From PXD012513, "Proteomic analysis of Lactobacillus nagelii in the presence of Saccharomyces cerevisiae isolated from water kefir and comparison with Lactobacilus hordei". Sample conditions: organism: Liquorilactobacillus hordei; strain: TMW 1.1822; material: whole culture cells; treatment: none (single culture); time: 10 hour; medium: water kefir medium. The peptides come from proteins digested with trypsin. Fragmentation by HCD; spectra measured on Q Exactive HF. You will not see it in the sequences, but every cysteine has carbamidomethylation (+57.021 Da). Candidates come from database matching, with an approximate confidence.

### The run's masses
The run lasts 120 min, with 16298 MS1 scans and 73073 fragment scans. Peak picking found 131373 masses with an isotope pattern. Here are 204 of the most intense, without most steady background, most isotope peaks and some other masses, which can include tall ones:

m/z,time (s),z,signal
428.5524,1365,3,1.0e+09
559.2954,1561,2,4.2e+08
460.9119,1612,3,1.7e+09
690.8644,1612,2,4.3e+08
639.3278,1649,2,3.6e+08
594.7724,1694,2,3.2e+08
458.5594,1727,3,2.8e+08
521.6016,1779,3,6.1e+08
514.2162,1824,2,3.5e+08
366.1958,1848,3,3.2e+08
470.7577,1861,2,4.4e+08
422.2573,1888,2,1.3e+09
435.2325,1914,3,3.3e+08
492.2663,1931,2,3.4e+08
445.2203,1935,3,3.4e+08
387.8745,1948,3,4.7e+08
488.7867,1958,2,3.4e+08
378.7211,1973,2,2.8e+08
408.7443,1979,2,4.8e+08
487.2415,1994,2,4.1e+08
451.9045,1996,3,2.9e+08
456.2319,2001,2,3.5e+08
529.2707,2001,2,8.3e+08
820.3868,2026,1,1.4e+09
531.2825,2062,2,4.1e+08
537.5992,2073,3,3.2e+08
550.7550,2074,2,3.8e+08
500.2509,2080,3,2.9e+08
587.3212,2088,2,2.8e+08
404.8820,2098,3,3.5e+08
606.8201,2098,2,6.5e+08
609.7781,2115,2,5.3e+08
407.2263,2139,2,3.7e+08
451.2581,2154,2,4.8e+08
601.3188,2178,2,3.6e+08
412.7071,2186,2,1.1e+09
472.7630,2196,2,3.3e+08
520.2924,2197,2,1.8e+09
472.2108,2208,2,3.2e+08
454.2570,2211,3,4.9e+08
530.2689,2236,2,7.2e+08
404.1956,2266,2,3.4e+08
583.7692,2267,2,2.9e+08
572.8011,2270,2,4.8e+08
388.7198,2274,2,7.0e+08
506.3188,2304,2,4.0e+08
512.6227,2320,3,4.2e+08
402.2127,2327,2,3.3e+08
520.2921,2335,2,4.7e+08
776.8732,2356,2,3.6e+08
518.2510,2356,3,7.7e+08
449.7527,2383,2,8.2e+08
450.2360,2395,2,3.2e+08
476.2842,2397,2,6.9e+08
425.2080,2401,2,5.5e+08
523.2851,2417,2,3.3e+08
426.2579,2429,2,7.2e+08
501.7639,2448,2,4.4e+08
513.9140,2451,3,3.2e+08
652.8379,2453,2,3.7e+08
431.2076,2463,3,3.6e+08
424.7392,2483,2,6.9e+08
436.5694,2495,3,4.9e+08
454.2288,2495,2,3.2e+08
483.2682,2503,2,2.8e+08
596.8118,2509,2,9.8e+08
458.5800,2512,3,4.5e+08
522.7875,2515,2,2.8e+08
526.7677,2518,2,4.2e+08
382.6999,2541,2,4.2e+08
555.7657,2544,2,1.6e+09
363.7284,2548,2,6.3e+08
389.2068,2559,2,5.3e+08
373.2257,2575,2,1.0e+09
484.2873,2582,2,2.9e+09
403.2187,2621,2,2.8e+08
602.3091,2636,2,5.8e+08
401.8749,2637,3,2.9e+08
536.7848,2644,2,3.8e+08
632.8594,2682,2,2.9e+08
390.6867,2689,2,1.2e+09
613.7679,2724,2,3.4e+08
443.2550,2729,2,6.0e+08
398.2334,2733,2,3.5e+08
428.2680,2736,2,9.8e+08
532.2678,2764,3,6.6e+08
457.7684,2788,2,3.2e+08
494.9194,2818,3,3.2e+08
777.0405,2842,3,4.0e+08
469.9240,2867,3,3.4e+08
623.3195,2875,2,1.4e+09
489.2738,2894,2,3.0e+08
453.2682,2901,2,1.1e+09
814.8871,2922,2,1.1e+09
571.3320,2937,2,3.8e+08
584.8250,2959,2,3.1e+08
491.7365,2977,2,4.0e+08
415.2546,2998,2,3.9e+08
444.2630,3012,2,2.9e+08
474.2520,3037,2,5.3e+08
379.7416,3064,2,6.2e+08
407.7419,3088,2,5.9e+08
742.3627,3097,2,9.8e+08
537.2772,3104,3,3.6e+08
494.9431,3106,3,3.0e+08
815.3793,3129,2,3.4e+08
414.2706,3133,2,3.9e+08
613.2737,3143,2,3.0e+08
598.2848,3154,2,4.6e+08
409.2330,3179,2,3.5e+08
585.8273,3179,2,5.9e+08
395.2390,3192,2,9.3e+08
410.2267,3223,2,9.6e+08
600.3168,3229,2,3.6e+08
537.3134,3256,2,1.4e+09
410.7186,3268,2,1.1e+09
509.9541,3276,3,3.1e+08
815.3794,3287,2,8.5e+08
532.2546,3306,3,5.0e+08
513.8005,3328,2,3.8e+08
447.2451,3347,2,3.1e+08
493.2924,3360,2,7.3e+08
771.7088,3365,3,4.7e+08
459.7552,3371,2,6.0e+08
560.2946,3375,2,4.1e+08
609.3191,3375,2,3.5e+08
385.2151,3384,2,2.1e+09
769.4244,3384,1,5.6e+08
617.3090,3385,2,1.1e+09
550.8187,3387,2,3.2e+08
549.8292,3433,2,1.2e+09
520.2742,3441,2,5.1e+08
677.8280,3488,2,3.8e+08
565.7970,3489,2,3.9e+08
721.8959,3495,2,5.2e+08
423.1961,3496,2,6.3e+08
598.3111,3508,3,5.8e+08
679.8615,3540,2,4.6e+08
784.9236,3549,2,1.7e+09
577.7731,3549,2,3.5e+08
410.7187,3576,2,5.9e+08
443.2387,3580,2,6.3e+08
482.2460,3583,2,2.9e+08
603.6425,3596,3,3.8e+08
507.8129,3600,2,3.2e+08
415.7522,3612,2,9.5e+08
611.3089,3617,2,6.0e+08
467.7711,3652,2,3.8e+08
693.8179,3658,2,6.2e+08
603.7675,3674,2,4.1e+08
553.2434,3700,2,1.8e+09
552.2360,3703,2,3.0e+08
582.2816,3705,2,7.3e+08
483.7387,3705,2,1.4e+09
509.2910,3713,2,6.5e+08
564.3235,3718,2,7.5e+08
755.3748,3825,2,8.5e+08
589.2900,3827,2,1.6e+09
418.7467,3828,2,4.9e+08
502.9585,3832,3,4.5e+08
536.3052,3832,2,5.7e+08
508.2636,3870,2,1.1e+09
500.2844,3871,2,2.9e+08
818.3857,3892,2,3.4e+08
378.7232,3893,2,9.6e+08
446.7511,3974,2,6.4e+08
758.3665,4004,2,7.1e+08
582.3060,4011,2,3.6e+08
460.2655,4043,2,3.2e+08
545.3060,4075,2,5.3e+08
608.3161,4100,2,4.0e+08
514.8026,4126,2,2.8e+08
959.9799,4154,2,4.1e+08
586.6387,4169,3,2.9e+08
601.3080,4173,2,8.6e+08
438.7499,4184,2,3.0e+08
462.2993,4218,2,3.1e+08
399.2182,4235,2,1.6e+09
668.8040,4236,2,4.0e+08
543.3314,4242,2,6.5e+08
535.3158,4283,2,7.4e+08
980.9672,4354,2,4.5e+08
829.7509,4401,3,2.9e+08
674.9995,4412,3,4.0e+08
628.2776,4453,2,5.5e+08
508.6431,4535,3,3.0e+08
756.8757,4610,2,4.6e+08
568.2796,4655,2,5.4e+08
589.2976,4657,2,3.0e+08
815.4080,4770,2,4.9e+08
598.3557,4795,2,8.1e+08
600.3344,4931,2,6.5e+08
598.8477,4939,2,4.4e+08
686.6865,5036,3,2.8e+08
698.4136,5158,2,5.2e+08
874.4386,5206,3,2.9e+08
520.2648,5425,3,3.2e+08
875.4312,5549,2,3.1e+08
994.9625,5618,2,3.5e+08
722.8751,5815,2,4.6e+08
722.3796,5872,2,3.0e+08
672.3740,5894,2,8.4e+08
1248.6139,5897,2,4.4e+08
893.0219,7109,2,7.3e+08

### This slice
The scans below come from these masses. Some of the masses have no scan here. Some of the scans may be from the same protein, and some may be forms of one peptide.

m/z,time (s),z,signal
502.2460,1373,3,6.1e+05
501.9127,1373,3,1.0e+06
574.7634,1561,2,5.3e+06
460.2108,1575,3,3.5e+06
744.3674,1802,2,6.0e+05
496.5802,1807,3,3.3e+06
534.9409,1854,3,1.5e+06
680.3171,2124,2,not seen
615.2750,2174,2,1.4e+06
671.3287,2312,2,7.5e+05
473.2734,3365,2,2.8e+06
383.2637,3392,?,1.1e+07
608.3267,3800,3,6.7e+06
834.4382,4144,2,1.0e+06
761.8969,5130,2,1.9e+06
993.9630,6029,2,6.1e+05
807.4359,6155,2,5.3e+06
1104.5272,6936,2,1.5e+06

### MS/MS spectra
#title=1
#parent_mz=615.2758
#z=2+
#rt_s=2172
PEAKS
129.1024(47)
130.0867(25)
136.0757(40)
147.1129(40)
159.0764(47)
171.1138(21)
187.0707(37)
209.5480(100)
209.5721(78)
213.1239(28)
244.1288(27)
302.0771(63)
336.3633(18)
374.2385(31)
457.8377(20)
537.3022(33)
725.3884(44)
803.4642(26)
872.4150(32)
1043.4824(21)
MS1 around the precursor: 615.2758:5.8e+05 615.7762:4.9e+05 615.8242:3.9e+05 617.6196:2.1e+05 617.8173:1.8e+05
Annotation: 129.10 is y1-H2O+, 130.09 is y1-NH3+, 136.08 is imm. Y, 147.11 is y1+, 159.08 is a2+, 187.07 is b2+, 374.24 is y3+, 537.30 is y4+, 725.39 is y6+, 872.42 is y7+, 1043.48 is y9+
ID: DAGNM[Oxidation]STYNLK [secure]
From: Peptide ABC transporter substrate-binding protein (BSQ49_10460, A0A3S6QWL0, Liquorilactobacillus hordei)

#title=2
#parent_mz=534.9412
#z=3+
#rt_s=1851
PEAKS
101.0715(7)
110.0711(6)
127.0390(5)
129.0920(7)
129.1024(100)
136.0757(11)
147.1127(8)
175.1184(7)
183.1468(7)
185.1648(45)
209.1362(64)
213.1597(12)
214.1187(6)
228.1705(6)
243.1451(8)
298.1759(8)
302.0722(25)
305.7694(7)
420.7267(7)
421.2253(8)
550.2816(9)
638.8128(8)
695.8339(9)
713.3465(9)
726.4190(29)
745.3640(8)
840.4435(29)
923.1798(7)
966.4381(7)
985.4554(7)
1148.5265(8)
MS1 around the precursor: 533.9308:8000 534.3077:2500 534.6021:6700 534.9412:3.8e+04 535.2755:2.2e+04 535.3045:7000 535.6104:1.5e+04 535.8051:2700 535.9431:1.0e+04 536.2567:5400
Annotation: 101.07 is imm. Q, 129.10 is y1-H2O+, 136.08 is imm. Y, 147.11 is y1+, 185.16 is a2+, 213.16 is b2+, 550.28 is y6+, 638.81 is y12++, 695.83 is y13++, 713.35 is y7+, 745.36 is y14++, 985.46 is y10+, 1148.53 is y11+
ID: IVNKYGSQYGTSASK [secure]
From: Peptide ABC transporter substrate-binding protein (BSQ49_10460, A0A3S6QWL0, Liquorilactobacillus hordei)

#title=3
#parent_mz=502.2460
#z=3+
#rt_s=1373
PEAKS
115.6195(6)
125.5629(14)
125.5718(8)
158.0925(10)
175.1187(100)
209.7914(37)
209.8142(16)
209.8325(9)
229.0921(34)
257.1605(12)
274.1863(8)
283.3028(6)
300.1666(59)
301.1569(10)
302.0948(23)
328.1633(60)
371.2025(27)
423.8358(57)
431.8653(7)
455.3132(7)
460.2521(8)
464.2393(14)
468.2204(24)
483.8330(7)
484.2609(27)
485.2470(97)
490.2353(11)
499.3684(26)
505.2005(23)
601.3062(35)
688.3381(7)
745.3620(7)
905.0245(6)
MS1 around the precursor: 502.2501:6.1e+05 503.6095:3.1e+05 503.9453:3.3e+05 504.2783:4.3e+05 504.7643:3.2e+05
Annotation: 158.09 is y1-NH3+, 175.12 is y1+, 301.16 is y5++, 490.24 is b4+, 601.31 is y5+, 688.34 is y6+, 745.36 is b7+
ID: KM[Oxidation]VDPASASPNSQR isolated at M+1 [probable]
From: Peptide ABC transporter substrate-binding protein (BSQ49_10460, A0A3S6QWL0, Liquorilactobacillus hordei)

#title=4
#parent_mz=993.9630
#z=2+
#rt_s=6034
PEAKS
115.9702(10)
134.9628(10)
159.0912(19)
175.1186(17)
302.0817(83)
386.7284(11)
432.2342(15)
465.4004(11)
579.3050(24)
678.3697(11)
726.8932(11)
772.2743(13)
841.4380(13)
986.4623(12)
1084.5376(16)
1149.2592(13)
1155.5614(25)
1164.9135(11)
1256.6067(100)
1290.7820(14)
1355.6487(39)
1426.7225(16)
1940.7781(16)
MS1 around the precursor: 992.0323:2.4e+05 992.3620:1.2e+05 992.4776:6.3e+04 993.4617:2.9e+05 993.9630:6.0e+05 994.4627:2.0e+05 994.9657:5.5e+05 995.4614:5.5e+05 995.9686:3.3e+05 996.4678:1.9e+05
Annotation: 159.09 is imm. W, 175.12 is y1+, 432.23 is y3+, 579.31 is y4+, 678.37 is y5+, 841.44 is y6+, 1084.54 is y8+, 1155.56 is y9+, 1256.61 is y10+, 1355.65 is y11+, 1426.72 is y12+
ID: WSNGDAVTAQDYVFAWR isolated at M+1 [probable]
From: Peptide ABC transporter substrate-binding protein (BSQ49_10460, A0A3S6QWL0, Liquorilactobacillus hordei)

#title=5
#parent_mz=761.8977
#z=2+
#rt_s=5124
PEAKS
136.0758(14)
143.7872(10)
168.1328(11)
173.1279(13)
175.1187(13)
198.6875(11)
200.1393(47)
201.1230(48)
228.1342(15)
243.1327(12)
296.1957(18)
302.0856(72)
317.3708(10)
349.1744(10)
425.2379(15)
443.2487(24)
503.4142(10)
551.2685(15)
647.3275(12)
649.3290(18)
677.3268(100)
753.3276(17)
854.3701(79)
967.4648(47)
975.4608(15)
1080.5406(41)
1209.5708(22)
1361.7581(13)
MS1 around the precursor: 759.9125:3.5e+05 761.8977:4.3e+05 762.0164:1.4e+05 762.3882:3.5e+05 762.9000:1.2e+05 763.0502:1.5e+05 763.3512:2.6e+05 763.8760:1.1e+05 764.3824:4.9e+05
Annotation: 173.13 is a2+, 201.12 is b2+, 243.13 is internal-IE, 296.20 is b3-H2O+, 349.17 is y3+, 425.24 is b4-H2O+, 443.25 is b4+, 551.27 is y5+, 753.33 is y7+, 854.37 is y8+, 967.46 is y9+, 1080.54 is y10+, 1209.57 is y11+
ID: ISIELLTSDTTDSK [secure]
From: Peptide ABC transporter substrate-binding protein (BSQ49_10460, A0A3S6QWL0, Liquorilactobacillus hordei)

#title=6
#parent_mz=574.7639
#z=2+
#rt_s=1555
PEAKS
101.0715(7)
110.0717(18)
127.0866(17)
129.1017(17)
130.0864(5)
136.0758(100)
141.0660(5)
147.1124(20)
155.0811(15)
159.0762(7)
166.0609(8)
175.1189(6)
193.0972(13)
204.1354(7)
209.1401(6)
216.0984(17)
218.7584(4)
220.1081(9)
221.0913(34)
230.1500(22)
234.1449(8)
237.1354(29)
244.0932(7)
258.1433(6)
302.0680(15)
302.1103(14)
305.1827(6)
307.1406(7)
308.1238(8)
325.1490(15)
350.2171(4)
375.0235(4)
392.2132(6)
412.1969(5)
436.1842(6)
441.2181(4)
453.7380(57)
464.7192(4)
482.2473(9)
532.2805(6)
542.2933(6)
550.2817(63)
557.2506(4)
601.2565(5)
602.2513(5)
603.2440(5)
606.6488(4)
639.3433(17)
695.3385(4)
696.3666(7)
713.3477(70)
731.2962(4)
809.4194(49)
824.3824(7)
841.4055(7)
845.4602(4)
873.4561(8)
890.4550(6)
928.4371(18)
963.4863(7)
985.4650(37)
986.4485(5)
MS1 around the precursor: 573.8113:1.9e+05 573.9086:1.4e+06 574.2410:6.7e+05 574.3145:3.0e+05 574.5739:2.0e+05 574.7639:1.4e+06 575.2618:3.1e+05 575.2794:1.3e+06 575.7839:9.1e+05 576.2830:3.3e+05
Relative to scan 2, this peptide measures about 454.29 Da lighter. Shared peaks include that scan's y1+, y6+, y7+ and y10+.
Annotation: 101.07 is imm. Q, 129.10 is y1-H2O+, 130.09 is y1-NH3+, 136.08 is imm. Y, 141.07 is internal-GT-H2O, 147.11 is y1+, 159.08 is internal-GT, 193.10 is a2+, 216.10 is internal-SQ, 221.09 is b2+, 234.14 is y2+, 305.18 is y3+, 308.12 is b3+, 392.21 is y4+, 412.20 is y8-H2O++, 436.18 is b4+, 464.72 is y9++, 532.28 is y6-H2O+, 550.28 is y6+, 695.34 is y7-H2O+, 713.35 is y7+, 824.38 is y8-NH3+, 841.41 is y8+, 928.44 is y9+, 985.47 is y10+
ID: YGSQYGTSASK [secure]
From: Peptide ABC transporter substrate-binding protein (BSQ49_10460, A0A3S6QWL0, Liquorilactobacillus hordei)

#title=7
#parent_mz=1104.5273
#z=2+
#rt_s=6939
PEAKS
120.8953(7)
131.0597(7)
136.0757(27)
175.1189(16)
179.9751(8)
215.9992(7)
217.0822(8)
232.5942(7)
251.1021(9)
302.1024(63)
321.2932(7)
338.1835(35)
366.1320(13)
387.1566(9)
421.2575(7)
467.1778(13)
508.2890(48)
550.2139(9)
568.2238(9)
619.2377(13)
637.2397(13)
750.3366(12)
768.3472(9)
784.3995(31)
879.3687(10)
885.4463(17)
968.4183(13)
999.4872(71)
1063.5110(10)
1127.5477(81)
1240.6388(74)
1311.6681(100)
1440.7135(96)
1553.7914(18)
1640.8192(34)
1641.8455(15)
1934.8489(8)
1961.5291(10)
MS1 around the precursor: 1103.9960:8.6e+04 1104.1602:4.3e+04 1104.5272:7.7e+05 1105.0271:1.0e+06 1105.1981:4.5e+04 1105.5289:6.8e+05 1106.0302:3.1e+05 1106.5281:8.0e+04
Annotation: 136.08 is imm. Y, 175.12 is y1+, 217.08 is internal-DT, 251.10 is b2+, 338.18 is y2+, 366.13 is b3+, 467.18 is b4+, 508.29 is y4+, 550.21 is b5-H2O+, 568.22 is b5+, 637.24 is b6-H2O+, 750.34 is b7-H2O+, 768.35 is b7+, 784.40 is y6+, 879.37 is b8-H2O+, 885.45 is y7+, 968.42 is b9+, 999.49 is y8+, 1127.55 is y9+, 1240.64 is y10+, 1311.67 is y11+, 1440.71 is y12+, 1553.79 is y13+, 1640.82 is y14+
ID: YSDTTSLEALQNTFEGLYR [secure]
From: Peptide ABC transporter substrate-binding protein (BSQ49_10460, A0A3S6QWL0, Liquorilactobacillus hordei)

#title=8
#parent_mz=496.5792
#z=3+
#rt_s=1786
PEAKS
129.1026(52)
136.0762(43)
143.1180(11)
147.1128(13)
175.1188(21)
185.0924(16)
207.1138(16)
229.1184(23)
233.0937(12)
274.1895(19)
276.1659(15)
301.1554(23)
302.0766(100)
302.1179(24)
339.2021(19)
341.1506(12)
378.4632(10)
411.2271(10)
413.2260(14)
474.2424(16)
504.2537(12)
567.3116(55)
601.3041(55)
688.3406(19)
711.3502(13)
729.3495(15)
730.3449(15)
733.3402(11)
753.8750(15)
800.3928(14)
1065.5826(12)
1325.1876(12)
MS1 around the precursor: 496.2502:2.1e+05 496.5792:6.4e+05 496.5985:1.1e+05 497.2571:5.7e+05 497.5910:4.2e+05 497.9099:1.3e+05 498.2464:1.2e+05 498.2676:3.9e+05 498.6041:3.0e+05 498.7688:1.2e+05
Annotation: 175.12 is y1+, 301.16 is y5++, 474.24 is b4+, 504.25 is y4+, 601.30 is y5+, 688.34 is y6+, 711.35 is b7-H2O+, 729.35 is b7+, 800.39 is b8+
ID: KMVDPASASPNSQR [probable]
From: Peptide ABC transporter substrate-binding protein (BSQ49_10460, A0A3S6QWL0, Liquorilactobacillus hordei)

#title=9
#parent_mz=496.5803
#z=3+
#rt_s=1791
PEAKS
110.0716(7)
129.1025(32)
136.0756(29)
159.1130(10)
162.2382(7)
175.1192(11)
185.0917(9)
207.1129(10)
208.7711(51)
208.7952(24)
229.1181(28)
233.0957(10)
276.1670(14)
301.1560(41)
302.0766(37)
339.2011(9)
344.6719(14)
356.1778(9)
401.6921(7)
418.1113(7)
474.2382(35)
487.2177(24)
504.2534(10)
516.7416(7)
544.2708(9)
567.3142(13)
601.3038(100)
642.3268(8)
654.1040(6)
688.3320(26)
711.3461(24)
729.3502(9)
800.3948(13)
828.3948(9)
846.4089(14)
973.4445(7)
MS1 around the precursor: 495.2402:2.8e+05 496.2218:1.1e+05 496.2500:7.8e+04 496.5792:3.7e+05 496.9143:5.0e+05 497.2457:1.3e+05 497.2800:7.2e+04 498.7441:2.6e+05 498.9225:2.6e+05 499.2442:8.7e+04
Same precursor as scan 8 and at about the same time. Shared peaks include that scan's b4+, b7+, b8+, y1+, y4+, y5+, y5++ and y6+.
Annotation: 175.12 is y1+, 185.09 is internal-SP, 301.16 is y5++, 344.67 is y6++, 356.18 is b7-H2O++, 474.24 is b4+, 504.25 is y4+, 601.30 is y5+, 642.33 is b6+, 688.33 is y6+, 711.35 is b7-H2O+, 729.35 is b7+, 800.39 is b8+, 828.39 is y8-H2O+, 846.41 is y8+
ID: KMVDPASASPNSQR [secure]
From: Peptide ABC transporter substrate-binding protein (BSQ49_10460, A0A3S6QWL0, Liquorilactobacillus hordei)

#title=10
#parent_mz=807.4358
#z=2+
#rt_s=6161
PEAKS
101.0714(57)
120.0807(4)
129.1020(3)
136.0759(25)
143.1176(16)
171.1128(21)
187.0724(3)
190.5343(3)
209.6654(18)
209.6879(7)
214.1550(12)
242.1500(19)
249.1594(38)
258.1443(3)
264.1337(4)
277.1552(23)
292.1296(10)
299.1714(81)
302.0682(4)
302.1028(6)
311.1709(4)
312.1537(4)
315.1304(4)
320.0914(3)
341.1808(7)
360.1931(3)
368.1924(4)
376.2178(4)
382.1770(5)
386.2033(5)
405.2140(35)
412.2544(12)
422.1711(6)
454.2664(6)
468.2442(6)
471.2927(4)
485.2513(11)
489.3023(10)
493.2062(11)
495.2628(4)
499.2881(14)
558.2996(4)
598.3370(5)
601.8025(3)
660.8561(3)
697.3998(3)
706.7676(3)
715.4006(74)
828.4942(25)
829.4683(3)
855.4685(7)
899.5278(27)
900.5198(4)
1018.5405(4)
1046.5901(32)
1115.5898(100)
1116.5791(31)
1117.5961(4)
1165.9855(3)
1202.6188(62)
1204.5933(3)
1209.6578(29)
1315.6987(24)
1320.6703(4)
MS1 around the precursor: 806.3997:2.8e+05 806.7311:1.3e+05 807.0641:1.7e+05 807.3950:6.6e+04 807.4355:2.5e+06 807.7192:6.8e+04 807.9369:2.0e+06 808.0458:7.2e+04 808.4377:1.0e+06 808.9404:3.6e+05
Annotation: 101.07 is imm. Q, 120.08 is imm. F, 136.08 is imm. Y, 143.12 is a2+, 171.11 is b2+, 214.16 is internal-LQ-CO, 242.15 is internal-LQ, 258.14 is internal-GTV, 299.17 is b3+, 412.25 is b4+, 471.29 is a5+, 485.25 is y3+, 499.29 is b5+, 558.30 is y9++, 598.34 is y4+, 601.80 is y10++, 697.40 is y5+, 855.47 is y7+, 1018.54 is y8+, 1115.59 is y9+, 1202.62 is y10+, 1315.70 is y11+
ID: GLQISPYGTVLFYR [secure]
From: Peptide ABC transporter substrate-binding protein (BSQ49_10460, A0A3S6QWL0, Liquorilactobacillus hordei)

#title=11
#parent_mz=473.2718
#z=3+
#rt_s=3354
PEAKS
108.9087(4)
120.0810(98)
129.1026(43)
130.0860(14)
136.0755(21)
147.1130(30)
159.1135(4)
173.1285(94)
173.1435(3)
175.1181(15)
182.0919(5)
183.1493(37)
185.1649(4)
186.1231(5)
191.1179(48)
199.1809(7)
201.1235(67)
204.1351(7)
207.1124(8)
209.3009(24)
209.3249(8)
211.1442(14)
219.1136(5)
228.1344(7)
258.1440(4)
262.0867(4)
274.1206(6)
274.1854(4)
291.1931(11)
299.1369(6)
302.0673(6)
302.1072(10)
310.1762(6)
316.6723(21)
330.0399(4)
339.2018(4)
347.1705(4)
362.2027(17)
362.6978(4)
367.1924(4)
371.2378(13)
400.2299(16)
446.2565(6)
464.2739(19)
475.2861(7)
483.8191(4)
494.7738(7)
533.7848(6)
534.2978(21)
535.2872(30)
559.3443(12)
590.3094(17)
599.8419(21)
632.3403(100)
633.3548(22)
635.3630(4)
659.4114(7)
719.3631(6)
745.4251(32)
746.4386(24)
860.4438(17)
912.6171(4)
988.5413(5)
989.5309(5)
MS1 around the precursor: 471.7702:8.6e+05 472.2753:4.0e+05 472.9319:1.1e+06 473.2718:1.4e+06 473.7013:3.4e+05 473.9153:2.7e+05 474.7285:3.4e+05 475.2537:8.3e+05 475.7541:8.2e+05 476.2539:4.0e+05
Annotation: 120.08 is imm. F, 129.10 is y1-H2O+, 130.09 is y1-NH3+, 147.11 is y1+, 186.12 is y2-H2O+, 191.12 is a2+, 204.14 is y2+, 219.11 is b2+, 258.14 is y3-NH3+, 362.20 is y4+, 400.23 is y12+++, 475.29 is y5+, 494.77 is y10++, 590.31 is y6+, 599.84 is y12++, 635.36 is y13++, 860.44 is y9+, 988.54 is y10+
ID: FAPIKNGVDISAGK isolated at M+1 [probable]
From: Peptide ABC transporter substrate-binding protein (BSQ49_10460, A0A3S6QWL0, Liquorilactobacillus hordei)

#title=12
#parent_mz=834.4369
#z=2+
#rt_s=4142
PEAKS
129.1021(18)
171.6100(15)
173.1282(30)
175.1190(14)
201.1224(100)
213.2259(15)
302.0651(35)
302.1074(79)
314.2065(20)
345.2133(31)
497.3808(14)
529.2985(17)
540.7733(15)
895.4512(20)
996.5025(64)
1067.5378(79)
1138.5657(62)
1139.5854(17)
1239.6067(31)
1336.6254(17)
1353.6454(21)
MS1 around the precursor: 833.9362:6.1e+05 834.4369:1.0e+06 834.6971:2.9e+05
Annotation: 129.10 is y1-H2O+, 173.13 is a2+, 201.12 is b2+, 314.21 is b3+, 345.21 is y3+, 529.30 is b5+, 895.45 is y8+, 996.50 is y9+, 1067.54 is y10+, 1138.57 is y11+, 1239.61 is y12+, 1336.63 is y13-NH3+, 1353.65 is y13+
ID: SLLNTAATTYATNPTK isolated at M+1 [secure]
From: Peptide ABC transporter substrate-binding protein (BSQ49_10460, A0A3S6QWL0, Liquorilactobacillus hordei)

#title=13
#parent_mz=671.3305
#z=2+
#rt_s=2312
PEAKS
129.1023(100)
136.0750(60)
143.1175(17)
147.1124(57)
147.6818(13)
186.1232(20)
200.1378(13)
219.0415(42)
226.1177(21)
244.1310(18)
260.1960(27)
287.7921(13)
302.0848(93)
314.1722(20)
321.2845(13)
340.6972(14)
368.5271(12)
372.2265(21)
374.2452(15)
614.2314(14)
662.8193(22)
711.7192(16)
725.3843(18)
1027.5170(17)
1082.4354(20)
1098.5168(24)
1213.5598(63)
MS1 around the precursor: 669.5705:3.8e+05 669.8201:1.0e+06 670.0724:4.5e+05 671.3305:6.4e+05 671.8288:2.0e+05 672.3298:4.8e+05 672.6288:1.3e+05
Against scan 1, this peptide measures about 112.11 Da heavier. Recurring here: that scan's y1+, y3+ and y6+.
Annotation: 129.10 is y1-H2O+, 136.08 is imm. Y, 147.11 is y1+, 226.12 is b2-H2O+, 244.13 is b2+, 260.20 is y2+, 374.25 is y3+, 662.82 is prec-NH3++, 725.38 is y6+, 1098.52 is y10+, 1213.56 is y11+
ID: KDAGNMSTYNLK [probable]
From: Peptide ABC transporter substrate-binding protein (BSQ49_10460, A0A3S6QWL0, Liquorilactobacillus hordei)

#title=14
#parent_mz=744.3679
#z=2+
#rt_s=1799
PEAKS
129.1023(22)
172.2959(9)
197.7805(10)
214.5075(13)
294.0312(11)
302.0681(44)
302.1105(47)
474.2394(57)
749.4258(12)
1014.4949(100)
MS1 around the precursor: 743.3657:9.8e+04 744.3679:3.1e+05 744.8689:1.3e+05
Annotation: 474.24 is b4+, 1014.49 is y10+
ID: KMVDPASASPNSQR [uncertain]
From: Peptide ABC transporter substrate-binding protein (BSQ49_10460, A0A3S6QWL0, Liquorilactobacillus hordei), if the peptide is right

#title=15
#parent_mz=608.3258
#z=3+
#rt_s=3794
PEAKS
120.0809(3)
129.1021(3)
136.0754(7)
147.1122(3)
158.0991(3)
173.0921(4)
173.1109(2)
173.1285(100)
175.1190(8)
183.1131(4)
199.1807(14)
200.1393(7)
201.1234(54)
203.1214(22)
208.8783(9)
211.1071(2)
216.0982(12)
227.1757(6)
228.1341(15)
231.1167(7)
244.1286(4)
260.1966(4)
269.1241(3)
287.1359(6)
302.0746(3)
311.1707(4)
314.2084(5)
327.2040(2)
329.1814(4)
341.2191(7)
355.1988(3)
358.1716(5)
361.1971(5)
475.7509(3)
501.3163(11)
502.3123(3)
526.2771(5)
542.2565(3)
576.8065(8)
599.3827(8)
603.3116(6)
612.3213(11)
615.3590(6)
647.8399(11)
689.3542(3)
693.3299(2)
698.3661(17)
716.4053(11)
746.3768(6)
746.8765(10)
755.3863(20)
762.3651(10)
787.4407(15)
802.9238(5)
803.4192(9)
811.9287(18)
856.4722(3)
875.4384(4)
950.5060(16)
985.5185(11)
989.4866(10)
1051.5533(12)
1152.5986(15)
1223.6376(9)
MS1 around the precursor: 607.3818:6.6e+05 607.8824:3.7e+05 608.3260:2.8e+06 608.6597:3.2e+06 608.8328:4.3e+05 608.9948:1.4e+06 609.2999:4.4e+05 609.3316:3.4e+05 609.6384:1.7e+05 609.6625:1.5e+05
Annotation: 136.08 is imm. Y, 173.09 is internal-TA, 173.13 is a2+, 175.12 is y1+, 183.11 is b2-H2O+, 199.18 is internal-LL-CO, 200.14 is internal-LN-CO, 201.12 is b2+, 216.10 is internal-NT, 227.18 is internal-LL, 228.13 is internal-LN, 244.13 is internal-TAA, 269.12 is internal-NTA-H2O, 287.14 is internal-NTA, 311.17 is internal-LNT-H2O, 314.21 is b3+, 327.20 is internal-PTK, 329.18 is internal-LNT, 341.22 is internal-LLN, 358.17 is internal-NTAA, 475.75 is y8++, 501.32 is y4+, 526.28 is y9++, 576.81 is y10++, 603.31 is y11-H2O++, 612.32 is y11++, 615.36 is y5+, 647.84 is y12++, 689.35 is y13-H2O++, 698.37 is y13++, 716.41 is y6+, 746.38 is y14-H2O++, 746.88 is y14-NH3++, 755.39 is y14++, 787.44 is y7+, 802.92 is y15-H2O++, 803.42 is y15-NH3++, 811.93 is y15++, 950.51 is y8+, 1051.55 is y9+, 1152.60 is y10+, 1223.64 is y11+
ID: SLLNTAATTYATNPTKR [secure]
From: Peptide ABC transporter substrate-binding protein (BSQ49_10460, A0A3S6QWL0, Liquorilactobacillus hordei)

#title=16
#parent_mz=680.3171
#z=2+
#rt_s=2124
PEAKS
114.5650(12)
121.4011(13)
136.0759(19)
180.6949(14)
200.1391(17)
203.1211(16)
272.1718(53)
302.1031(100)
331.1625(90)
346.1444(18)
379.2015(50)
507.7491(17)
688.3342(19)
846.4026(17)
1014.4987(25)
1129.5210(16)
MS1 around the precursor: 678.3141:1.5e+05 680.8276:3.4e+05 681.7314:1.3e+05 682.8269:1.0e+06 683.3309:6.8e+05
Relative to scan 9, this peptide measures about 128.10 Da lighter. Shared peaks include that scan's y6+ and y8+. Moved by the same mass: scan 9's b4+ to 346.14 (b3+ here).
Annotation: 203.12 is a2+, 346.14 is b3+, 507.75 is y10++, 688.33 is y6+, 846.40 is y8+, 1014.50 is y10+, 1129.52 is y11+
ID: MVDPASASPNSQR [probable]
From: Peptide ABC transporter substrate-binding protein (BSQ49_10460, A0A3S6QWL0, Liquorilactobacillus hordei)

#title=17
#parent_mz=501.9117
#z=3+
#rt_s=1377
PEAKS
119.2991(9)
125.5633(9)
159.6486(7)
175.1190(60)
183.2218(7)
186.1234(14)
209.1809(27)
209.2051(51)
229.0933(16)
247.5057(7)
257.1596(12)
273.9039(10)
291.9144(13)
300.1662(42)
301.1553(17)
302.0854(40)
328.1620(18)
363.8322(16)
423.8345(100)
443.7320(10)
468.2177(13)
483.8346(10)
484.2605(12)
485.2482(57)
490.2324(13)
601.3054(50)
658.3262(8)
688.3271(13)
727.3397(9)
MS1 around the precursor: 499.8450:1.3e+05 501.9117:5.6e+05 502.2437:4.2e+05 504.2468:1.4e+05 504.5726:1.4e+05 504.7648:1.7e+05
Against scan 9, the neutral mass is about 15.99 Da heavier. Shared peaks include scan 9's y1+, y5+ and y5++. Shifted by that mass: scan 9's b4+ to 490.23, b6+ to 658.33.
Annotation: 175.12 is y1+, 301.16 is y5++, 490.23 is b4+, 601.31 is y5+, 658.33 is b6+, 727.34 is b7-H2O+
ID: KM[Oxidation]VDPASASPNSQR [probable]
From: Peptide ABC transporter substrate-binding protein (BSQ49_10460, A0A3S6QWL0, Liquorilactobacillus hordei)

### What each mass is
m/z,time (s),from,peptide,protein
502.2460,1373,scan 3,KM[Oxidation]VDPASASPNSQR isolated at M+1,Peptide ABC transporter substrate-binding protein (A0A3S6QWL0)
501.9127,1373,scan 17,KM[Oxidation]VDPASASPNSQR,Peptide ABC transporter substrate-binding protein (A0A3S6QWL0)
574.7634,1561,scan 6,YGSQYGTSASK,Peptide ABC transporter substrate-binding protein (A0A3S6QWL0)
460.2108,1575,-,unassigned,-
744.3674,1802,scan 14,KMVDPASASPNSQR (uncertain),"Peptide ABC transporter substrate-binding protein (A0A3S6QWL0), if the peptide is right"
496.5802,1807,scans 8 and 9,KMVDPASASPNSQR,Peptide ABC transporter substrate-binding protein (A0A3S6QWL0)
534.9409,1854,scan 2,IVNKYGSQYGTSASK,Peptide ABC transporter substrate-binding protein (A0A3S6QWL0)
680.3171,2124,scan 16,MVDPASASPNSQR,Peptide ABC transporter substrate-binding protein (A0A3S6QWL0)
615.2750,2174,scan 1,DAGNM[Oxidation]STYNLK,Peptide ABC transporter substrate-binding protein (A0A3S6QWL0)
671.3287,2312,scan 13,KDAGNMSTYNLK,Peptide ABC transporter substrate-binding protein (A0A3S6QWL0)
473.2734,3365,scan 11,FAPIKNGVDISAGK isolated at M+1,Peptide ABC transporter substrate-binding protein (A0A3S6QWL0)
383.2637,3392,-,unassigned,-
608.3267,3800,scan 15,SLLNTAATTYATNPTKR,Peptide ABC transporter substrate-binding protein (A0A3S6QWL0)
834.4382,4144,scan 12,SLLNTAATTYATNPTK isolated at M+1,Peptide ABC transporter substrate-binding protein (A0A3S6QWL0)
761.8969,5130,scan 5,ISIELLTSDTTDSK,Peptide ABC transporter substrate-binding protein (A0A3S6QWL0)
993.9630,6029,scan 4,WSNGDAVTAQDYVFAWR isolated at M+1,Peptide ABC transporter substrate-binding protein (A0A3S6QWL0)
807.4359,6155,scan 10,GLQISPYGTVLFYR,Peptide ABC transporter substrate-binding protein (A0A3S6QWL0)
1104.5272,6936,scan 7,YSDTTSLEALQNTFEGLYR,Peptide ABC transporter substrate-binding protein (A0A3S6QWL0)

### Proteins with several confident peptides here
- Scans 1, 2, 3, 4, 5, 6, 7, 8, 9, 10, 11, 12, 13, 15, 16 and 17: 13 peptides of Peptide ABC transporter substrate-binding protein (BSQ49_10460, A0A3S6QWL0, Liquorilactobacillus hordei). These scans cover residues 50-68, 102-146, 189-203, 349-360, 378-391, 466-482 and 518-531 of its 536 residues. Scan 14 may belong here too.